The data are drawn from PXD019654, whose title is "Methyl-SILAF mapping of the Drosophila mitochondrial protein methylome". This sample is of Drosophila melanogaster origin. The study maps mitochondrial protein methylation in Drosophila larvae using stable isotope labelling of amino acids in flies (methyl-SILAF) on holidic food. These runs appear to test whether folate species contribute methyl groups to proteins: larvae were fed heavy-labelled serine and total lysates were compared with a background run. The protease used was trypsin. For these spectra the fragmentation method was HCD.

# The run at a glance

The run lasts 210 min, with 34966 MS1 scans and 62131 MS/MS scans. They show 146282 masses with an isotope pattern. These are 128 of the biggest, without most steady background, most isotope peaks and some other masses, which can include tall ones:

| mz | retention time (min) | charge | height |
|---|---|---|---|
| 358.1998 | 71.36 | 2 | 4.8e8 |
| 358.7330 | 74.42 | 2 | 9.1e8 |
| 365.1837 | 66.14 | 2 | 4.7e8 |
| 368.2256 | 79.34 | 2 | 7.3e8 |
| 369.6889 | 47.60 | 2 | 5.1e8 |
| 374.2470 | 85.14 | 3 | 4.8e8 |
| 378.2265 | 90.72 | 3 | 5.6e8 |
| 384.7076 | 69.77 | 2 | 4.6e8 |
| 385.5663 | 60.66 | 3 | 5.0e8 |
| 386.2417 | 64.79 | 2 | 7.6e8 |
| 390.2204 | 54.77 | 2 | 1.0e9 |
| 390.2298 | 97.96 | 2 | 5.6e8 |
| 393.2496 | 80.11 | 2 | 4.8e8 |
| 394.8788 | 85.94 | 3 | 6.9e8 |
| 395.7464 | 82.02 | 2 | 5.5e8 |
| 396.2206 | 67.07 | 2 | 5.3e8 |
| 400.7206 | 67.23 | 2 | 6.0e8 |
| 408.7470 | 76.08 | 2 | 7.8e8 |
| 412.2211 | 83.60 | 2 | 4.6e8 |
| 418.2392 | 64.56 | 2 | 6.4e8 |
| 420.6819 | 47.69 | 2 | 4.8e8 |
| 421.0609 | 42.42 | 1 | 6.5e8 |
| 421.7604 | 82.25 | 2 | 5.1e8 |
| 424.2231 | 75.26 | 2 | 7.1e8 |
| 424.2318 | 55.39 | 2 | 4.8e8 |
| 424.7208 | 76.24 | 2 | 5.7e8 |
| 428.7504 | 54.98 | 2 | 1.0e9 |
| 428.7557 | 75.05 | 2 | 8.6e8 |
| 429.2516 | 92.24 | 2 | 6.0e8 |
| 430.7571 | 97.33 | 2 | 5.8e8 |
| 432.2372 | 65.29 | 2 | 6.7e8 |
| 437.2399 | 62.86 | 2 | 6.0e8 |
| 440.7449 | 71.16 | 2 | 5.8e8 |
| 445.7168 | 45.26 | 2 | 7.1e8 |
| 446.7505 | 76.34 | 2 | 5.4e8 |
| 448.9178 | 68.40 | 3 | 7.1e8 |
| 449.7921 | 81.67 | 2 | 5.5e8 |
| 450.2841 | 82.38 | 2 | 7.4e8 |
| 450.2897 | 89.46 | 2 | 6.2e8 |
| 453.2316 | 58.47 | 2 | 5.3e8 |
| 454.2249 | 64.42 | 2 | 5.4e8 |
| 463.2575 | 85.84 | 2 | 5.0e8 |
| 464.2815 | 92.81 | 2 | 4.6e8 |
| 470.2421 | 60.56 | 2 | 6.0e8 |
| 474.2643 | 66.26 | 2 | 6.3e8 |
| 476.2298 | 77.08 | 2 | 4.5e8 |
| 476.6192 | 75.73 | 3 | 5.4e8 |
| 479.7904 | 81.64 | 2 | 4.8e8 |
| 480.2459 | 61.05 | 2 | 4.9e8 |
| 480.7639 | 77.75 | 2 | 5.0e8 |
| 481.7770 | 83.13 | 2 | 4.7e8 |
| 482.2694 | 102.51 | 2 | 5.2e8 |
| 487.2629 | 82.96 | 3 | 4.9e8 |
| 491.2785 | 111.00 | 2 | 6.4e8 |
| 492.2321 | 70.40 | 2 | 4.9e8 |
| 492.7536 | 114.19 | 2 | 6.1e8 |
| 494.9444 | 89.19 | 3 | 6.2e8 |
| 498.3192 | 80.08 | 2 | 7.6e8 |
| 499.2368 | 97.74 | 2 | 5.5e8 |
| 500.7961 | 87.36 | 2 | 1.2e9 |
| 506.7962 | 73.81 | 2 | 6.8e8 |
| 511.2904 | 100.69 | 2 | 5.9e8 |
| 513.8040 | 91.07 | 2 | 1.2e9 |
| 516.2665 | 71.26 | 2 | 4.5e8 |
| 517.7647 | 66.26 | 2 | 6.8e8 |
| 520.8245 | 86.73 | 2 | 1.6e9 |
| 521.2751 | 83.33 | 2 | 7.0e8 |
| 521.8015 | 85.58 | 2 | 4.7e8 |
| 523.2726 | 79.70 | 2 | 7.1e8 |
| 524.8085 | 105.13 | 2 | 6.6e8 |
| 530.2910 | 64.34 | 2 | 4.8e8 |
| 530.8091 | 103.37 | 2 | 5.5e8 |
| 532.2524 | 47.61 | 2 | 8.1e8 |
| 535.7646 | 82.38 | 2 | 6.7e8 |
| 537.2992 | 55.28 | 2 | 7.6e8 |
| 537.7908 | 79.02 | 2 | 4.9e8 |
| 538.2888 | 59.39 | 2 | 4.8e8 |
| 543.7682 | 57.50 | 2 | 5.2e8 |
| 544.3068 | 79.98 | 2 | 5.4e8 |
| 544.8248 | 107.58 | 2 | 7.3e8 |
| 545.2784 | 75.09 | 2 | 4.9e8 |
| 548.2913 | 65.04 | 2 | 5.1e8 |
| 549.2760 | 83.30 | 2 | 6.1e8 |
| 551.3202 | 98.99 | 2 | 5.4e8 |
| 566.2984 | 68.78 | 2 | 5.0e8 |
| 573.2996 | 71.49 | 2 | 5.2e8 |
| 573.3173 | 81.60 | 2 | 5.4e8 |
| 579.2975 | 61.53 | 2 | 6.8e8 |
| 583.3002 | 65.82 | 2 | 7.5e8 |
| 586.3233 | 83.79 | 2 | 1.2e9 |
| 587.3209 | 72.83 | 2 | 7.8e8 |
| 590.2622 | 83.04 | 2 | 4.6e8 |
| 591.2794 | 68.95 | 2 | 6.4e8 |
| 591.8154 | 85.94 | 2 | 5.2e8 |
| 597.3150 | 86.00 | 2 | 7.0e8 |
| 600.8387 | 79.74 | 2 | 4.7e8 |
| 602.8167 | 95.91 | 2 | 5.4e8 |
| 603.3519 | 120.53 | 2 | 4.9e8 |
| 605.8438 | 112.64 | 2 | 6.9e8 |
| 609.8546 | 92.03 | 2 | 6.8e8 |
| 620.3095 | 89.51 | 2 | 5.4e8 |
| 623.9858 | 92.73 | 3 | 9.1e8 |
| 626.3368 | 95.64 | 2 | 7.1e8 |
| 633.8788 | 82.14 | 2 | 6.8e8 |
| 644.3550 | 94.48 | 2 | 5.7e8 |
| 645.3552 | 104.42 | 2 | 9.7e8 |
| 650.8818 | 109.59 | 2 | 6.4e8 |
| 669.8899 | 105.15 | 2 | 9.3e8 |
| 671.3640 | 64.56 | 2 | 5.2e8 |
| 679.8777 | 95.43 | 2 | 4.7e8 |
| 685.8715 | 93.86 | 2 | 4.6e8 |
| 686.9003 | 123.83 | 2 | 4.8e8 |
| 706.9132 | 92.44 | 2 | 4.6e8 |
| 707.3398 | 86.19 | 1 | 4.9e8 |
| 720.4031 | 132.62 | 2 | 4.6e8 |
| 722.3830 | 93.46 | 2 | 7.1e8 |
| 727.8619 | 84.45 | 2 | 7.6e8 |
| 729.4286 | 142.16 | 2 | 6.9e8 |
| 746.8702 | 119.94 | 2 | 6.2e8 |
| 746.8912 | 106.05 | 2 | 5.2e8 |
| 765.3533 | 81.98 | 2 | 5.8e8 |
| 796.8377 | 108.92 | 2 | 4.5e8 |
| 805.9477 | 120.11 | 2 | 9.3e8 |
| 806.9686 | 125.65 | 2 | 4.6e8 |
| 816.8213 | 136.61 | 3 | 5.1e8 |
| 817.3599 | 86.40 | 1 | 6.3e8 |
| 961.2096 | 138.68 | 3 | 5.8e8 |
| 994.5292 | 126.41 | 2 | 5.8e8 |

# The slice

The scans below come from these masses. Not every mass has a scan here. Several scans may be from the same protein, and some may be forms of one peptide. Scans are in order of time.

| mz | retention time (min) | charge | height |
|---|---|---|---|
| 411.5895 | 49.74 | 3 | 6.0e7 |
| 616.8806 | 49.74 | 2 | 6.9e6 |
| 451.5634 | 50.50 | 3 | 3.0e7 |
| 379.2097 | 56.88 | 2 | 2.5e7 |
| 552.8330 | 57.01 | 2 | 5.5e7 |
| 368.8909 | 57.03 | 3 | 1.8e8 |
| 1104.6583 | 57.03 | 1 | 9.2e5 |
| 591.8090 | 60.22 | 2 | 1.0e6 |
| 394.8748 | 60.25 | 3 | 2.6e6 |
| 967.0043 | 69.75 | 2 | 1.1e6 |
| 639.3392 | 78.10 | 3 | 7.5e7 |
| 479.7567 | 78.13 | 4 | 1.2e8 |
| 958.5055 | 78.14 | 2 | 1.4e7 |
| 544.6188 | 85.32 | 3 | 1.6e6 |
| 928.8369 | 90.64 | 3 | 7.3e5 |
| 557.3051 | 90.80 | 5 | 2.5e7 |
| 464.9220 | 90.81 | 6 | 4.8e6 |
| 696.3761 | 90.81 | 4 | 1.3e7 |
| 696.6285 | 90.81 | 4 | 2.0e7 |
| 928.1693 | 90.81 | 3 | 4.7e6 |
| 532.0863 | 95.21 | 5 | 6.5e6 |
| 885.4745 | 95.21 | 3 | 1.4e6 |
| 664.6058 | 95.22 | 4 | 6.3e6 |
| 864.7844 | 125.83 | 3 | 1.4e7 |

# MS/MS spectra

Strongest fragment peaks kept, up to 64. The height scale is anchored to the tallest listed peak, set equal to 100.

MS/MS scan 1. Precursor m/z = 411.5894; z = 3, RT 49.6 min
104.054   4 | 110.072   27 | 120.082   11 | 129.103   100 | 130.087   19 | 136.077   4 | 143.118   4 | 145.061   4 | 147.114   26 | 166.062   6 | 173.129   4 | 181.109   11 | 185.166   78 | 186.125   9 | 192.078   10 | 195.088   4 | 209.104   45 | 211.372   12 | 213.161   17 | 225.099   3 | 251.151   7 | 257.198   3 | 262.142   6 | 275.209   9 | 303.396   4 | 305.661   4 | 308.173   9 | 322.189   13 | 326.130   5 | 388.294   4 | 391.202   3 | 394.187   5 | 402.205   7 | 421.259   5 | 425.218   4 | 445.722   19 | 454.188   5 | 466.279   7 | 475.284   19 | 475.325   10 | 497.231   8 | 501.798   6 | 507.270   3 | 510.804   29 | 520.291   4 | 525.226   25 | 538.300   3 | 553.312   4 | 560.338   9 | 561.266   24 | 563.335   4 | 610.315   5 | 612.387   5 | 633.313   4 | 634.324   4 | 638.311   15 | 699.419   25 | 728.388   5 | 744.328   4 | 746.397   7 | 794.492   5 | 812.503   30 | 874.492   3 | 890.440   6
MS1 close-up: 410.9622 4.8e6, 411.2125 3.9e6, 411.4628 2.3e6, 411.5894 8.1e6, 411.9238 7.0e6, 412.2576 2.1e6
Interpreted peaks: {"147.11": "y1 +K", "275.21": "y2 +K", "388.29": "y3 +L", "475.33": "y4 +S", "612.39": "y5 +H", "699.42": "y6 +S", "812.50": "y7 +L", "475.28": "y8++ +H", "510.80": "y9++ +A", "560.34": "y10++ +V", "213.16": "b2 +LV", "421.26": "b4 +AH", "129.10": "y1-H2O", "130.09": "y1-NH3", "257.20": "y2-H2O", "794.49": "y7-H2O", "466.28": "y8-H2O++", "501.80": "y9-H2O++", "185.17": "a2", "181.11": "int. AH-CO", "209.10": "int. AH", "225.10": "int. SH", "251.15": "int. HL", "308.17": "int. VAH", "322.19": "int. AHL", "425.22": "int. LSHS", "110.07": "immonium H"}
Rank 1: LVAHLSHSLKK
ID confidence: confident
Likely also present: MGHAGAIISGGKGGANDK [z=4] - y2 262.14, b3 326.13, b5 454.19, b6 525.23, y6 561.27, b7 638.31, y10 890.44

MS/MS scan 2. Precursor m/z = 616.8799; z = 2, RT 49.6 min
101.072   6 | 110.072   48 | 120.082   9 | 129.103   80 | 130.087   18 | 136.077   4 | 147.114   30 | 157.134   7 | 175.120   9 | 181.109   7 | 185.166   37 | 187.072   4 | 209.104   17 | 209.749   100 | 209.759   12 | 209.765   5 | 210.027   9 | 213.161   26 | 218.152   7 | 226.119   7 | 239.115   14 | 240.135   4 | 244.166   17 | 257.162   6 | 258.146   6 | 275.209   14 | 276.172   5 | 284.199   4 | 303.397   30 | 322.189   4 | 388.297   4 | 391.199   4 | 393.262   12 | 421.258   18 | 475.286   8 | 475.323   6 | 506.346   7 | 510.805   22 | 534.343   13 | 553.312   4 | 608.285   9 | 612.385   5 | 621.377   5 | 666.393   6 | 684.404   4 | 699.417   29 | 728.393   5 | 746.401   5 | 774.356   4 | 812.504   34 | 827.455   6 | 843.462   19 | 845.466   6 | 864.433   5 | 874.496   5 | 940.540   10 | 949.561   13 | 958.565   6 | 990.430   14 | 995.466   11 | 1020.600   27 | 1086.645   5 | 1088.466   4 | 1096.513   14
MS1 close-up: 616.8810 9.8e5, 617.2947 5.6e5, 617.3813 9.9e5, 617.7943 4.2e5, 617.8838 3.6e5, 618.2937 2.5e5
Same neutral mass as scan 1, in a different charge state and at about the same time. The peaks in common include scan 1's y2, y3, y4, y5, y6, y7, y8++ and y9++.
Interpreted peaks: {"147.11": "y1 +K", "275.21": "y2 +K", "388.30": "y3 +L", "475.32": "y4 +S", "612.39": "y5 +H", "699.42": "y6 +S", "812.50": "y7 +L", "949.56": "y8 +H", "475.29": "y8++", "1020.60": "y9 +A", "510.81": "y9++", "213.16": "b2 +LV", "284.20": "b3 +A", "421.26": "b4 +H", "534.34": "b5 +L", "621.38": "b6 +S", "845.47": "b8 +HS", "1086.65": "b10 +LK", "129.10": "y1-H2O", "130.09": "y1-NH3", "827.46": "b8-H2O", "940.54": "b9-H2O", "185.17": "a2", "393.26": "a4", "506.35": "a5", "181.11": "int. AH-CO", "209.10": "int. AH", "322.19": "int. AHL", "110.07": "immonium H"}
Rank 1: LVAHLSHSLKK
ID confidence: confident

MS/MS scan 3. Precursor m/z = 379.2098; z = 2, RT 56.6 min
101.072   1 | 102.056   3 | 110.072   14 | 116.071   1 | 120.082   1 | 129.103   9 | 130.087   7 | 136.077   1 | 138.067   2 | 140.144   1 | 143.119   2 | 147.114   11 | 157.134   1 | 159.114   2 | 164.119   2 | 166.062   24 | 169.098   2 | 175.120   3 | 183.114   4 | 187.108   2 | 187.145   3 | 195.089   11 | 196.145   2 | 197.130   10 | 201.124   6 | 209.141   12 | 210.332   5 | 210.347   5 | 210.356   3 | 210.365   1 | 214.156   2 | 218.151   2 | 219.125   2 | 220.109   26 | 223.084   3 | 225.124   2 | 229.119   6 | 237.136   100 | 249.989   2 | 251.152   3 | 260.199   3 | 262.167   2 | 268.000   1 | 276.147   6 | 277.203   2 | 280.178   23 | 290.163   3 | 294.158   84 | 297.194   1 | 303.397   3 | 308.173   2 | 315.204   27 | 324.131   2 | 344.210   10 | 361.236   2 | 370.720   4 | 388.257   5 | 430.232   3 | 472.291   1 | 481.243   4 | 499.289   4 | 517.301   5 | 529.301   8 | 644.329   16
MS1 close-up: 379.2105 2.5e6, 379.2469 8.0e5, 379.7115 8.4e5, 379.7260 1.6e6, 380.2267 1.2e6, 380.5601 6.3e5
Interpreted peaks: {"147.11": "y1 +K", "218.15": "y2 +A", "315.20": "y3 +P", "430.23": "y4 +D", "529.30": "y5 +V", "644.33": "y6 +D", "229.12": "b2 +LD", "129.10": "y1-H2O", "130.09": "y1-NH3", "297.19": "y3-H2O", "201.12": "a2"}
Rank 1: LDVDPAK
ID confidence: confident

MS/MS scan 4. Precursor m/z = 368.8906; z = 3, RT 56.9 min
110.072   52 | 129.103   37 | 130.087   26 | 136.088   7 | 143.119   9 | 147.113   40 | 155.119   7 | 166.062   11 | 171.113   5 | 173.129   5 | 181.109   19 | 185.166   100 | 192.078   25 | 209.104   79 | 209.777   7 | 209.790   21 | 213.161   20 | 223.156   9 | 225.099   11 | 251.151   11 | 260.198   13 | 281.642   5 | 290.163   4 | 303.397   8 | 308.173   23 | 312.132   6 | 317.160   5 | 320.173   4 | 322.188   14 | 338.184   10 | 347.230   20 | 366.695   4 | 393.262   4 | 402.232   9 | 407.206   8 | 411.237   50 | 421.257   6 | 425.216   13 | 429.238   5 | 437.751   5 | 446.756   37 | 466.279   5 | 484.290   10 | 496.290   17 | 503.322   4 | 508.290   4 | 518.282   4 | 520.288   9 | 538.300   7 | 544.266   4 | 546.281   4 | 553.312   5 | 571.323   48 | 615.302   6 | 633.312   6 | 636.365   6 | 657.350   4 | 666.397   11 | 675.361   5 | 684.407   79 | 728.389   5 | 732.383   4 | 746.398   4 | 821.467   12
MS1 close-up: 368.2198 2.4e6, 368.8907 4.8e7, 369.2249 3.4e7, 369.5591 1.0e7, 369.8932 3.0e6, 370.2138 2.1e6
Relative to scan 2, the neutral mass is about 128.10 Da lighter. The peaks in common include that scan's b2, b4 and y1. Moved by the same mass: that scan's y3 to 260.20 (y2 here), y4 to 347.23 (y3 here), y5 to 484.29 (y4 here), y6 to 571.32 (y5 here), y7 to 684.41 (y6 here).
Interpreted peaks: {"147.11": "y1 +K", "260.20": "y2 +L", "347.23": "y3 +S", "484.29": "y4 +H", "571.32": "y5 +S", "684.41": "y6 +L", "821.47": "y7 +H", "411.24": "y7++", "446.76": "y8++ +A", "496.29": "y9++ +V", "213.16": "b2 +LV", "421.26": "b4 +AH", "129.10": "y1-H2O", "130.09": "y1-NH3", "466.28": "y4-H2O", "553.31": "y5-H2O", "666.40": "y6-H2O", "402.23": "y7-H2O++", "437.75": "y8-H2O++", "185.17": "a2", "393.26": "a4", "143.12": "int. VA-CO", "171.11": "int. VA", "181.11": "int. AH-CO", "209.10": "int. AH", "223.16": "int. HL-CO", "225.10": "int. SH", "251.15": "int. HL", "308.17": "int. VAH", "312.13": "int. SHS", "320.17": "int. HLS-H2O", "322.19": "int. AHL", "338.18": "int. HLS", "425.22": "int. LSHS", "110.07": "immonium H"}
Rank 1: LVAHLSHSLK
ID confidence: confident

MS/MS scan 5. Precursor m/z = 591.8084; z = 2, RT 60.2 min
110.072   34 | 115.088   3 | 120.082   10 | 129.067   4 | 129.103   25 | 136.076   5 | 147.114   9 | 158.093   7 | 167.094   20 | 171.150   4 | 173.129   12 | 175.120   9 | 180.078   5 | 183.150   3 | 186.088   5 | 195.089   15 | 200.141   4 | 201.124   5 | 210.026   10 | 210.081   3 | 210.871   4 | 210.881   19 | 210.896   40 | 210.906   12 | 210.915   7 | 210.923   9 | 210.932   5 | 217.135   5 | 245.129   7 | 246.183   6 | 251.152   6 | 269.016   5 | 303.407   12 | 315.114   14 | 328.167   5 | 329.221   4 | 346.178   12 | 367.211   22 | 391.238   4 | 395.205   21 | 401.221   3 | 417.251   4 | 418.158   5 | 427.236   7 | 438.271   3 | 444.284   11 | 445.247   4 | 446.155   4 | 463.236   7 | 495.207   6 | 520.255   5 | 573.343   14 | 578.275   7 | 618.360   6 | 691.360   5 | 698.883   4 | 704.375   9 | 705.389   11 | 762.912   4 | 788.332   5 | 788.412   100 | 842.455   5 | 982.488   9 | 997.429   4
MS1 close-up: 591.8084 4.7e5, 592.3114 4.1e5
Interpreted peaks: {"175.12": "y1 +R", "578.28": "y6", "691.36": "y7 +I", "346.18": "y7++", "788.41": "y8 +P", "463.24": "y9++ +H", "982.49": "y10 +G", "201.12": "b2 +SI", "395.21": "b4 +GH", "158.09": "y1-NH3", "173.13": "a2", "367.21": "a4", "110.07": "immonium H"}
Rank 1: SIGHPIGMSGAR
ID confidence: confident

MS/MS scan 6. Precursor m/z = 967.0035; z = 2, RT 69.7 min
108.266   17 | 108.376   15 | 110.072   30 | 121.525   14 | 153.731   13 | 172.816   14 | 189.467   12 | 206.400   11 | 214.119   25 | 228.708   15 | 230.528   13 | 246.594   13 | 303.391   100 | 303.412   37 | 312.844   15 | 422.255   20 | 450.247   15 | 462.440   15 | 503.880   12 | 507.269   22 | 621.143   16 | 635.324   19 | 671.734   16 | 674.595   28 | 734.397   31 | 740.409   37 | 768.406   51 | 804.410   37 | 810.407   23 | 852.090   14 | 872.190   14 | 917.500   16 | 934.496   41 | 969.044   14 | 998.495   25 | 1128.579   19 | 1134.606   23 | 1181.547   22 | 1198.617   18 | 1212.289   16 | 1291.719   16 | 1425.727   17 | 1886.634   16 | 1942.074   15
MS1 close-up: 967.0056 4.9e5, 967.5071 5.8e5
Interpreted peaks: {"804.41": "y8", "998.50": "y10 +GH", "1198.62": "y12 +SI", "1425.73": "y15 +GAV", "810.41": "y17++ +HG", "214.12": "b2 +VN", "450.25": "b4 +VH", "507.27": "b5 +G", "635.32": "b7 +GA", "734.40": "b8 +V", "934.50": "b10 +SI", "1128.58": "b12 +GH", "740.41": "y8-CH4SO", "1134.61": "y12-CH4SO", "917.50": "b10-NH3", "422.26": "a4", "110.07": "immonium H"}
Rank 1: VNVHGGAVSIGHPIGM(ox)SGAR picked at isotope +1
ID confidence: probable

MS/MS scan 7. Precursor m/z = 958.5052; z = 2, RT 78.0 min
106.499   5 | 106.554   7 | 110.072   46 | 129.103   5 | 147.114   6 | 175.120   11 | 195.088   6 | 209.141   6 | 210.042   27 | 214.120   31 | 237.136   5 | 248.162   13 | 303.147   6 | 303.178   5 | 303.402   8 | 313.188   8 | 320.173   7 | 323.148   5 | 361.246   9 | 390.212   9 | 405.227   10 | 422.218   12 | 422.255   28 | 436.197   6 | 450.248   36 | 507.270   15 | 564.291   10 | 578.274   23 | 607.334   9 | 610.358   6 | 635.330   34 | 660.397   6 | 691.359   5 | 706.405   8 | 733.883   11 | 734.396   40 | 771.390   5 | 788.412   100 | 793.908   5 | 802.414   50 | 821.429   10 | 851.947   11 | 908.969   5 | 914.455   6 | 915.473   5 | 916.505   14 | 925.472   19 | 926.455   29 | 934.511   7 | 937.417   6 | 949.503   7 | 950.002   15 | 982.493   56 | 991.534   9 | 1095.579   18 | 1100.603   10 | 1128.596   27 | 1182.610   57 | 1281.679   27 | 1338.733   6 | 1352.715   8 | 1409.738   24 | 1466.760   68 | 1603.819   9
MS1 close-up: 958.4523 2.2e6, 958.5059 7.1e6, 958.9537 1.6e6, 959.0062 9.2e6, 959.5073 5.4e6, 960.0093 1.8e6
Relative to scan 5, the neutral mass is about 733.39 Da heavier. The peaks in common include that scan's y1, y6, y7, y8 and y10. Moved by the same mass: scan 5's b2 to 934.51 (b10 here), b4 to 1128.60 (b12 here).
Interpreted peaks: {"175.12": "y1 +R", "303.18": "y3 +GA", "390.21": "y4 +S", "578.27": "y6 +GM", "691.36": "y7 +I", "788.41": "y8 +P", "925.47": "y9 +H", "982.49": "y10 +G", "1095.58": "y11 +I", "1182.61": "y12 +S", "1281.68": "y13 +V", "1352.72": "y14 +A", "1409.74": "y15 +G", "1466.76": "y16 +G", "733.88": "y16++", "1603.82": "y17 +H", "802.41": "y17++", "851.95": "y18++ +V", "908.97": "y19++ +N", "214.12": "b2 +VN", "313.19": "b3 +V", "450.25": "b4 +H", "507.27": "b5 +G", "564.29": "b6 +G", "635.33": "b7 +A", "734.40": "b8 +V", "821.43": "b9 +S", "934.51": "b10 +I", "991.53": "b11 +G", "1128.60": "b12 +H", "1338.73": "b14 +PI", "771.39": "y8-NH3", "916.51": "b10-H2O", "422.26": "a4", "607.33": "a7", "706.41": "a8", "1100.60": "a12", "949.50": "precursor-H2O++", "195.09": "int. HG", "209.14": "int. VH-CO", "237.14": "int. VH", "323.15": "int. HGGA", "405.23": "int. IGHP", "110.07": "immonium H", "950.00": "precursor-H2O++ iso1"}
Rank 1: VNVHGGAVSIGHPIGMSGAR
ID confidence: confident

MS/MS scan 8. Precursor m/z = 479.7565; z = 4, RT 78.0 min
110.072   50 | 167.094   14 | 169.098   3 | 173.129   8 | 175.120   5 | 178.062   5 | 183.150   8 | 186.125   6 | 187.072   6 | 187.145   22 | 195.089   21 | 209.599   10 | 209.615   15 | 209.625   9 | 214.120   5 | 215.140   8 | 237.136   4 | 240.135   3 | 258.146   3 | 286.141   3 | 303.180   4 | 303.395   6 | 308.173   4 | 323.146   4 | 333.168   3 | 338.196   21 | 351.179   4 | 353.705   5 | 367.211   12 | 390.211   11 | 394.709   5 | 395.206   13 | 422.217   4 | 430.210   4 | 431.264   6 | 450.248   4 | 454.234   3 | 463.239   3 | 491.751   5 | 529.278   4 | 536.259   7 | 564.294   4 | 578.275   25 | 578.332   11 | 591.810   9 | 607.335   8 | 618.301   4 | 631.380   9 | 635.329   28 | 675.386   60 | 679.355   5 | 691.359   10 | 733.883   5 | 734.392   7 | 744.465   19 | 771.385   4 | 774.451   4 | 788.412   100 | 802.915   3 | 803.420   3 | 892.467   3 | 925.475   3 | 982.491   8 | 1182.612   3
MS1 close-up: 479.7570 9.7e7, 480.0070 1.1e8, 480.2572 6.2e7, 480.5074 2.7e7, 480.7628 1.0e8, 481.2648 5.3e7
The same neutral mass as scan 7, in a different charge state and at about the same time. Recurring here: scan 7's y4, y6, y7, y8, y9, y10, y12 and y16++.
Interpreted peaks: {"175.12": "y1 +R", "303.18": "y3 +GA", "390.21": "y4 +S", "578.28": "y6 +GM", "691.36": "y7 +I", "788.41": "y8 +P", "394.71": "y8++", "925.48": "y9 +H", "463.24": "y9++", "982.49": "y10 +G", "491.75": "y10++", "1182.61": "y12 +SI", "591.81": "y12++", "733.88": "y16++", "214.12": "b2 +VN", "450.25": "b4 +VH", "564.29": "b6 +GG", "635.33": "b7 +A", "734.39": "b8 +V", "771.39": "y8-NH3", "454.23": "y9-H2O++", "618.30": "b7-NH3", "803.42": "b9-H2O", "186.13": "a2", "607.34": "a7", "167.09": "int. HG-CO", "195.09": "int. HG", "237.14": "int. VH", "240.14": "int. AVS-H2O", "258.15": "int. AVS", "308.17": "int. IGH", "323.15": "int. HGGA", "351.18": "int. NVH", "395.21": "int. SIGH", "110.07": "immonium H"}
Rank 1: VNVHGGAVSIGHPIGMSGAR
ID confidence: confident

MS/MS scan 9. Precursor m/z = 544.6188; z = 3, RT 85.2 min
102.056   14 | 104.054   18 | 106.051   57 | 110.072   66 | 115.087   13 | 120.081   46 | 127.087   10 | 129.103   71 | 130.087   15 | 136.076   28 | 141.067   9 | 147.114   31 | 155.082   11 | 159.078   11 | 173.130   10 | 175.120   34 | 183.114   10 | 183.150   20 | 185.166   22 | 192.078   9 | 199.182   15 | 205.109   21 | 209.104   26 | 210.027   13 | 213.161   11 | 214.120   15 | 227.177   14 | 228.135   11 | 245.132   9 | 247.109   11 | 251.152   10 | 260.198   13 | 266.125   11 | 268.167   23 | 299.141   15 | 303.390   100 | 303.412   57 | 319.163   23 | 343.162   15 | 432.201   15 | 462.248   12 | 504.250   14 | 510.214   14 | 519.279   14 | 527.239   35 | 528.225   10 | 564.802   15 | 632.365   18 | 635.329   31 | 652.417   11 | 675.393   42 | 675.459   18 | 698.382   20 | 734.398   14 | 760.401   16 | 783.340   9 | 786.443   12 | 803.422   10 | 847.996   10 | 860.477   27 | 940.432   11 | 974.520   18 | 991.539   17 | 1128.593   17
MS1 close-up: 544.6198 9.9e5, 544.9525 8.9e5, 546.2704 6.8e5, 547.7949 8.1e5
Compared with scan 7, the neutral mass is about 284.16 Da lighter. The peaks in common include that scan's b2, b7, b8, b11 and b12. Moved by the same mass: that scan's y4 to 106.05 (y1 here), y8 to 504.25 (y5 here).
Interpreted peaks: {"106.05": "y1 +S", "504.25": "y5", "214.12": "b2 +VN", "635.33": "b7", "734.40": "b8 +V", "991.54": "b11 +SIG", "1128.59": "b12 +H", "564.80": "b12++", "698.38": "b15++ +PIG", "245.13": "b5-H2O++", "803.42": "b9-H2O", "974.52": "b11-NH3", "228.14": "int. GAV", "268.17": "int. PIG", "104.05": "immonium M", "110.07": "immonium H"}
Rank 1: VNVHGGAVSIGHPIGMS
ID confidence: probable

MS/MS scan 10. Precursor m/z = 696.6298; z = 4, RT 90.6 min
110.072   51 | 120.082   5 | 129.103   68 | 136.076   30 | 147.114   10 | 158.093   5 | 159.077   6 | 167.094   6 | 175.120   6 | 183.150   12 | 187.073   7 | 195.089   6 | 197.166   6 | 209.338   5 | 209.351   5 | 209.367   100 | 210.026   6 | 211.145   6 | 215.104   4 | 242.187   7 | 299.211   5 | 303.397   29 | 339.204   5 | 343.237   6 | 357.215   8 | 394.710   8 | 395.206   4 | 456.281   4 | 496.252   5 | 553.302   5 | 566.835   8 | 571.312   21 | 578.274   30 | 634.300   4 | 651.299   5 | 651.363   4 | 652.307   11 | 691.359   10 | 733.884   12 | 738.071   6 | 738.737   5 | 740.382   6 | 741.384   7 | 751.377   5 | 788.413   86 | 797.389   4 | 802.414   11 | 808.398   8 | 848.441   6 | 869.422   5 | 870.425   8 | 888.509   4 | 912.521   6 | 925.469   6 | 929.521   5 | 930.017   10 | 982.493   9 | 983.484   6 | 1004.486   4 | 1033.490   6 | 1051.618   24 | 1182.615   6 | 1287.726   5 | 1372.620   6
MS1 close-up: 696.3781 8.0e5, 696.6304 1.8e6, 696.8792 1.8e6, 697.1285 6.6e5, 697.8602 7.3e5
Interpreted peaks: {"175.12": "y1 +R", "578.27": "y6", "691.36": "y7 +I", "788.41": "y8 +P", "394.71": "y8++", "925.47": "y9 +H", "982.49": "y10 +G", "1182.62": "y12 +SI", "733.88": "y16++", "802.41": "y17++ +H", "738.07": "y23+++", "242.19": "b2 +KL", "357.22": "b3 +D", "456.28": "b4 +V", "571.31": "b5 +D", "929.52": "b19++", "158.09": "y1-NH3", "339.20": "b3-H2O", "553.30": "b5-H2O", "299.21": "int. AKV", "395.21": "int. SIGH", "110.07": "immonium H", "930.02": "b19++ iso1"}
Rank 1: KLDVDPAKVNVHGGAVSIGHPIGMSGAR picked at isotope +1
ID confidence: probable

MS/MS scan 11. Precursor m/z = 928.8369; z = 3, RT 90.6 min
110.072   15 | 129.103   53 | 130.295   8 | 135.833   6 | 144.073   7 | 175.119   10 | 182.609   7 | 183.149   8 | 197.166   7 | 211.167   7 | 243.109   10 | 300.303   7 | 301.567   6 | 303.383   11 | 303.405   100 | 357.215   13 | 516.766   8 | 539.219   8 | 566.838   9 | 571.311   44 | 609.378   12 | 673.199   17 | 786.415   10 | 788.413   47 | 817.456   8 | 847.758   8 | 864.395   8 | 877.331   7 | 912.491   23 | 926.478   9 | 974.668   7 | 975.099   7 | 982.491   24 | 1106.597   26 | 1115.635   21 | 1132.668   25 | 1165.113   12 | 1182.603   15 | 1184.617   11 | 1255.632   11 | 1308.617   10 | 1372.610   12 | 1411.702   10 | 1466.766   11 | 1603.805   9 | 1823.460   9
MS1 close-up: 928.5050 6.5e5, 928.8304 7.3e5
Interpreted peaks: {"175.12": "y1 +R", "788.41": "y8", "982.49": "y10 +GH", "1182.60": "y12 +SI", "1466.77": "y16", "1603.81": "y17 +H", "1106.60": "y23++", "357.22": "b3 +KLD", "571.31": "b5 +VD", "609.38": "int. PAKVNV", "110.07": "immonium H"}
Rank 1: KLDVDPAKVNVHGGAVSIGHPIGMSGAR picked at isotope +2
ID confidence: probable

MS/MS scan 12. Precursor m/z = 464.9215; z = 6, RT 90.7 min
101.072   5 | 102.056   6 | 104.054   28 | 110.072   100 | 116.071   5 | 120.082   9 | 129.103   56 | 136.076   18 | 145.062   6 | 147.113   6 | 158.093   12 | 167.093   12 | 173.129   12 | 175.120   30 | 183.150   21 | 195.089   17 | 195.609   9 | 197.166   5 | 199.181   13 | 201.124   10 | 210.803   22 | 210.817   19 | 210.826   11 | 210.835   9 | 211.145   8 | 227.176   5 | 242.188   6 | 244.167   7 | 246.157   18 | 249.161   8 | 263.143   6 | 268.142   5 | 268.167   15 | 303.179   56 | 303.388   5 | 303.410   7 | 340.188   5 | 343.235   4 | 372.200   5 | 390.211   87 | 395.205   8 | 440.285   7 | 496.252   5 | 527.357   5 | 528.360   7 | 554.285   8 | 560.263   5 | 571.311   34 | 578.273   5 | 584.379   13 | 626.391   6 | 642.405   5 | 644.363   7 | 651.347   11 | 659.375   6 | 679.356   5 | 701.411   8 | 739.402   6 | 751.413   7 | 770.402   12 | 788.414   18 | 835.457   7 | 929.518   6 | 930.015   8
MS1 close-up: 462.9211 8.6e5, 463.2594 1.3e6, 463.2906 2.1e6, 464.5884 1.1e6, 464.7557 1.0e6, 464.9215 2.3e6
Interpreted peaks: {"175.12": "y1 +R", "246.16": "y2 +A", "303.18": "y3 +G", "390.21": "y4 +S", "195.61": "y4++", "578.27": "y6 +GM", "788.41": "y8 +PI", "242.19": "b2 +KL", "571.31": "b5 +DVD", "739.40": "b7 +PA", "751.41": "b15++", "929.52": "b19++", "158.09": "y1-NH3", "372.20": "y4-H2O", "560.26": "y6-H2O", "770.40": "y8-H2O", "340.19": "b3-NH3", "554.29": "b5-NH3", "835.46": "b17-H2O++", "145.06": "int. SG", "167.09": "int. HG-CO", "173.13": "int. SI-CO", "183.15": "int. PI-CO", "195.09": "int. HG", "201.12": "int. SI", "211.15": "int. PI", "268.17": "int. PIG", "395.21": "int. SIGH", "104.05": "immonium M", "110.07": "immonium H", "930.02": "b19++ iso1"}
Rank 1: KLDVDPAKVNVHGGAVSIGHPIGMSGAR picked at isotope +2
ID confidence: probable

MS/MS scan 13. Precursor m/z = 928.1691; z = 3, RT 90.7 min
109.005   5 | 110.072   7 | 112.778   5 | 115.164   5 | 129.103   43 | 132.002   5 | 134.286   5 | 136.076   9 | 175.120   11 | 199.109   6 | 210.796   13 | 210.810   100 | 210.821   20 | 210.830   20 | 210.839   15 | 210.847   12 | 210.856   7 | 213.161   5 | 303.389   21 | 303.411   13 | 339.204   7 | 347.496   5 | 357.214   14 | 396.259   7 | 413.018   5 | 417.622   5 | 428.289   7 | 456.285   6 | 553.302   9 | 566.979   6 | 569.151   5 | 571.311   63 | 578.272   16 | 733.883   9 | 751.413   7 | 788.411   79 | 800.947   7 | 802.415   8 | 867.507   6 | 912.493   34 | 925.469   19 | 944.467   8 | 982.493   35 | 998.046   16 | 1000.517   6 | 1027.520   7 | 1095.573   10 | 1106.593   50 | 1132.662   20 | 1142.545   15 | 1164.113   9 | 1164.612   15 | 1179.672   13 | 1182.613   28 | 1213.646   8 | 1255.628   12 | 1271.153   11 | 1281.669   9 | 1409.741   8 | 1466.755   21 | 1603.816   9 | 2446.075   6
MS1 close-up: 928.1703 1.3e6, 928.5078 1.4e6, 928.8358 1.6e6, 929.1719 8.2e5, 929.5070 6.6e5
Relative to scan 8, the neutral mass is about 866.49 Da heavier. Recurring here: that scan's y1, y6, y8, y9, y10, y12 and y16++.
Interpreted peaks: {"175.12": "y1 +R", "578.27": "y6", "788.41": "y8 +PI", "925.47": "y9 +H", "982.49": "y10 +G", "1095.57": "y11 +I", "1182.61": "y12 +S", "1281.67": "y13 +V", "1409.74": "y15 +GA", "1466.76": "y16 +G", "733.88": "y16++", "1603.82": "y17 +H", "802.42": "y17++", "1106.59": "y23++", "1164.11": "y24++ +D", "1213.65": "y25++ +V", "1271.15": "y26++ +D", "357.21": "b3 +KLD", "456.29": "b4 +V", "571.31": "b5 +D", "867.51": "b8 +PAK", "1179.67": "b11 +VNV", "751.41": "b15++", "800.95": "b16++ +V", "998.05": "b20++", "1164.61": "y12-H2O", "339.20": "b3-H2O", "553.30": "b5-H2O", "428.29": "a4", "396.26": "int. PAKV", "110.07": "immonium H"}
Rank 1: KLDVDPAKVNVHGGAVSIGHPIGMSGAR
ID confidence: confident

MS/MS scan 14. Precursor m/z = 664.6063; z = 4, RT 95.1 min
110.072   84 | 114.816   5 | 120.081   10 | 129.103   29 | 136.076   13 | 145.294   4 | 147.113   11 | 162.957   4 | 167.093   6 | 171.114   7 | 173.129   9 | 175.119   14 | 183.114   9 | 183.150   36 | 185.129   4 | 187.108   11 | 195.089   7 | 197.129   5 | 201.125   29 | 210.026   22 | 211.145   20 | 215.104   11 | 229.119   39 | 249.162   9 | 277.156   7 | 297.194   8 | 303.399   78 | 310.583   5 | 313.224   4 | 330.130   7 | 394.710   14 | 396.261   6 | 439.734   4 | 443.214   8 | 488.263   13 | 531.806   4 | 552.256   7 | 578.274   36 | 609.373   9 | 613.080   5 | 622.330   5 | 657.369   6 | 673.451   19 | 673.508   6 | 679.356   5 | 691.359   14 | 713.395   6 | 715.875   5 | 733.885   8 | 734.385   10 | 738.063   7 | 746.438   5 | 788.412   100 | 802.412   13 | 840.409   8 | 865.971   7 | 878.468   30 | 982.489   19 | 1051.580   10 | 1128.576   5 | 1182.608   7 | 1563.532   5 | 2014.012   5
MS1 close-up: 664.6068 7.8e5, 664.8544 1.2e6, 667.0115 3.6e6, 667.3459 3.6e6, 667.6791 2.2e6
Interpreted peaks: {"175.12": "y1 +R", "578.27": "y6", "691.36": "y7 +I", "788.41": "y8 +P", "394.71": "y8++", "982.49": "y10 +GH", "1182.61": "y12 +SI", "733.89": "y16++", "802.41": "y17++ +H", "738.06": "y23+++", "229.12": "b2 +LD", "443.21": "b4 +VD", "1051.58": "b10", "201.13": "a2", "167.09": "int. HG-CO", "171.11": "int. AV", "183.15": "int. PI-CO", "187.11": "int. VS", "195.09": "int. HG", "211.15": "int. PI", "215.10": "int. DV", "297.19": "int. PAK", "330.13": "int. DVD", "396.26": "int. PAKV", "609.37": "int. PAKVNV", "110.07": "immonium H", "734.39": "y16++ iso1"}
Rank 1: LDVDPAKVNVHGGAVSIGHPIGMSGAR picked at isotope +1
ID confidence: probable

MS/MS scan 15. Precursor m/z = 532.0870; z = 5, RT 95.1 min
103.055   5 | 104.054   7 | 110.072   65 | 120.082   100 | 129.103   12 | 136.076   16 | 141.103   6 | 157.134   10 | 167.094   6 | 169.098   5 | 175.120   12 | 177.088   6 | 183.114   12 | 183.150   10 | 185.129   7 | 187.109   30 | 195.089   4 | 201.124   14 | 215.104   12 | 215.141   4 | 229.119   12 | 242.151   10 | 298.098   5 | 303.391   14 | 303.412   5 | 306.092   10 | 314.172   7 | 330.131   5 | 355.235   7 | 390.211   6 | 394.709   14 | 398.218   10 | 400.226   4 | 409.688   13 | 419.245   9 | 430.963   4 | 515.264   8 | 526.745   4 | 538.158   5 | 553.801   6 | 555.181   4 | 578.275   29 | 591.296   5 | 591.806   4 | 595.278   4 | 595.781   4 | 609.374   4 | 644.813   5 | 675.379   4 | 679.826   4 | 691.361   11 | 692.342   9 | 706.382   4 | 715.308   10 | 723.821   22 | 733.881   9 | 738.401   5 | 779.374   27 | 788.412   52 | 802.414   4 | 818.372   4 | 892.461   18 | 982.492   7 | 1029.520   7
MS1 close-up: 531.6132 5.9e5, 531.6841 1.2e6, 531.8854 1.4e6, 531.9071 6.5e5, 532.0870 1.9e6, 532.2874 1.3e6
Interpreted peaks: {"175.12": "y1 +R", "390.21": "y4 +SGA", "578.28": "y6 +GM", "691.36": "y7 +I", "788.41": "y8 +P", "394.71": "y8++", "982.49": "y10 +GH", "591.81": "y12++ +SI", "733.88": "y16++", "802.41": "y17++ +H", "229.12": "b2 +LD", "201.12": "a2", "330.13": "int. DVD", "609.37": "int. PAKVNV", "104.05": "immonium M", "110.07": "immonium H"}
Rank 1: LDVDPAKVNVHGGAVSIGHPIGMSGAR picked at isotope +2
ID confidence: probable

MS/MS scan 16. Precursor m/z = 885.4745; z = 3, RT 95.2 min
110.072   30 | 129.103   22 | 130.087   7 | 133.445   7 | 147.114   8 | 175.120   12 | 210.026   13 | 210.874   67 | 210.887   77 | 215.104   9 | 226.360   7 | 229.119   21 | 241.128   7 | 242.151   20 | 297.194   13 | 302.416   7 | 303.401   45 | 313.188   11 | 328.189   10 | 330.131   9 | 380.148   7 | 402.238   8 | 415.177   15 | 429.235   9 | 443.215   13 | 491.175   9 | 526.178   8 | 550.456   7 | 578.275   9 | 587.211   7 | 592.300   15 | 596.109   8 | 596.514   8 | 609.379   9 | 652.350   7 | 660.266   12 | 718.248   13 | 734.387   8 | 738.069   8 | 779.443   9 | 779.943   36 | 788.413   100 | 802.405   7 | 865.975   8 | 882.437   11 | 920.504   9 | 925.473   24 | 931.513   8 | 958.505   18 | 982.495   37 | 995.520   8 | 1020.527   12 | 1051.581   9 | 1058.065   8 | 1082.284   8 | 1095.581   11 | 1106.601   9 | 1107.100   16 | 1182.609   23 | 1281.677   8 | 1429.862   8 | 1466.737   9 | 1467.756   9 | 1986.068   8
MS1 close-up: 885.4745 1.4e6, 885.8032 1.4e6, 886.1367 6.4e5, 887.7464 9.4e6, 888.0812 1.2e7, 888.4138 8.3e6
Relative to scan 13, this peptide measures about 128.08 Da lighter. Recurring here: scan 13's y6, y8, y9, y10, y11, y12, y13 and y23++. Moved by the same mass: that scan's b5 to 443.22 (b4 here), b11 to 1051.58 (b10 here).
Interpreted peaks: {"175.12": "y1 +R", "578.28": "y6", "788.41": "y8 +PI", "925.47": "y9 +H", "982.50": "y10 +G", "1095.58": "y11 +I", "1182.61": "y12 +S", "1281.68": "y13 +V", "958.51": "y20++", "1058.07": "y22++ +AK", "1106.60": "y23++ +P", "229.12": "b2 +LD", "328.19": "b3 +V", "443.22": "b4 +D", "1051.58": "b10", "297.19": "int. PAK", "313.19": "int. VNV", "330.13": "int. DVD", "609.38": "int. PAKVNV", "110.07": "immonium H", "1107.10": "y23++ iso1"}
Rank 1: LDVDPAKVNVHGGAVSIGHPIGMSGAR
ID confidence: confident

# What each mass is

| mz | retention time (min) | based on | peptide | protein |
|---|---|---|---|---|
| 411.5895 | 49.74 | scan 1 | LVAHLSHSLKK | Acat1 |
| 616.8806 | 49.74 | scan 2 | LVAHLSHSLKK | Acat1 |
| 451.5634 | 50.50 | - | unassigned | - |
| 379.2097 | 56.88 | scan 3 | LDVDPAK | Acat1 |
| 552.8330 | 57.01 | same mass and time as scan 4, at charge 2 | LVAHLSHSLK | Acat1 |
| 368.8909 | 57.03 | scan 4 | LVAHLSHSLK | Acat1 |
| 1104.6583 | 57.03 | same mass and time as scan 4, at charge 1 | LVAHLSHSLK | Acat1 |
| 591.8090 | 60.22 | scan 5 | SIGHPIGMSGAR | Acat1 |
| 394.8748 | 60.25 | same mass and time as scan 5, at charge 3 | SIGHPIGMSGAR | Acat1 |
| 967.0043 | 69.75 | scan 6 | VNVHGGAVSIGHPIGM(ox)SGAR picked at isotope +1 | Acat1 |
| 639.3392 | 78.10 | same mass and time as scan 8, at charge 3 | VNVHGGAVSIGHPIGMSGAR | Acat1 |
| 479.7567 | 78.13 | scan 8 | VNVHGGAVSIGHPIGMSGAR | Acat1 |
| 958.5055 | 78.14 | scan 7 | VNVHGGAVSIGHPIGMSGAR | Acat1 |
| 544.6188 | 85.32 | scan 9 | VNVHGGAVSIGHPIGMS | Acat1 |
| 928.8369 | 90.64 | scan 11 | KLDVDPAKVNVHGGAVSIGHPIGMSGAR picked at isotope +2 | Acat1 |
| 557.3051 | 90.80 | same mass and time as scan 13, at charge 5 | KLDVDPAKVNVHGGAVSIGHPIGMSGAR | Acat1 |
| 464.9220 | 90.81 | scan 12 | KLDVDPAKVNVHGGAVSIGHPIGMSGAR picked at isotope +2 | Acat1 |
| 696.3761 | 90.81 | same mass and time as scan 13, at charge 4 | KLDVDPAKVNVHGGAVSIGHPIGMSGAR | Acat1 |
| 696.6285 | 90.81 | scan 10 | KLDVDPAKVNVHGGAVSIGHPIGMSGAR picked at isotope +1 | Acat1 |
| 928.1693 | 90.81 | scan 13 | KLDVDPAKVNVHGGAVSIGHPIGMSGAR | Acat1 |
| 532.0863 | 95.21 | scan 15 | LDVDPAKVNVHGGAVSIGHPIGMSGAR picked at isotope +2 | Acat1 |
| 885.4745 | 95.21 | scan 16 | LDVDPAKVNVHGGAVSIGHPIGMSGAR | Acat1 |
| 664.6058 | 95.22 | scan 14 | LDVDPAKVNVHGGAVSIGHPIGMSGAR picked at isotope +1 | Acat1 |
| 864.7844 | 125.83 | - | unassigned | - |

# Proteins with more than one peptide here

- Scans 1, 2, 3, 4, 5, 6, 7, 8, 9, 10, 11, 12, 13, 14, 15 and 16: 8 peptides of Acetyl-CoA acetyltransferase 1, isoform A (Acat1, Q9W3N9). These scans cover residues 349-387 of its 410 residues.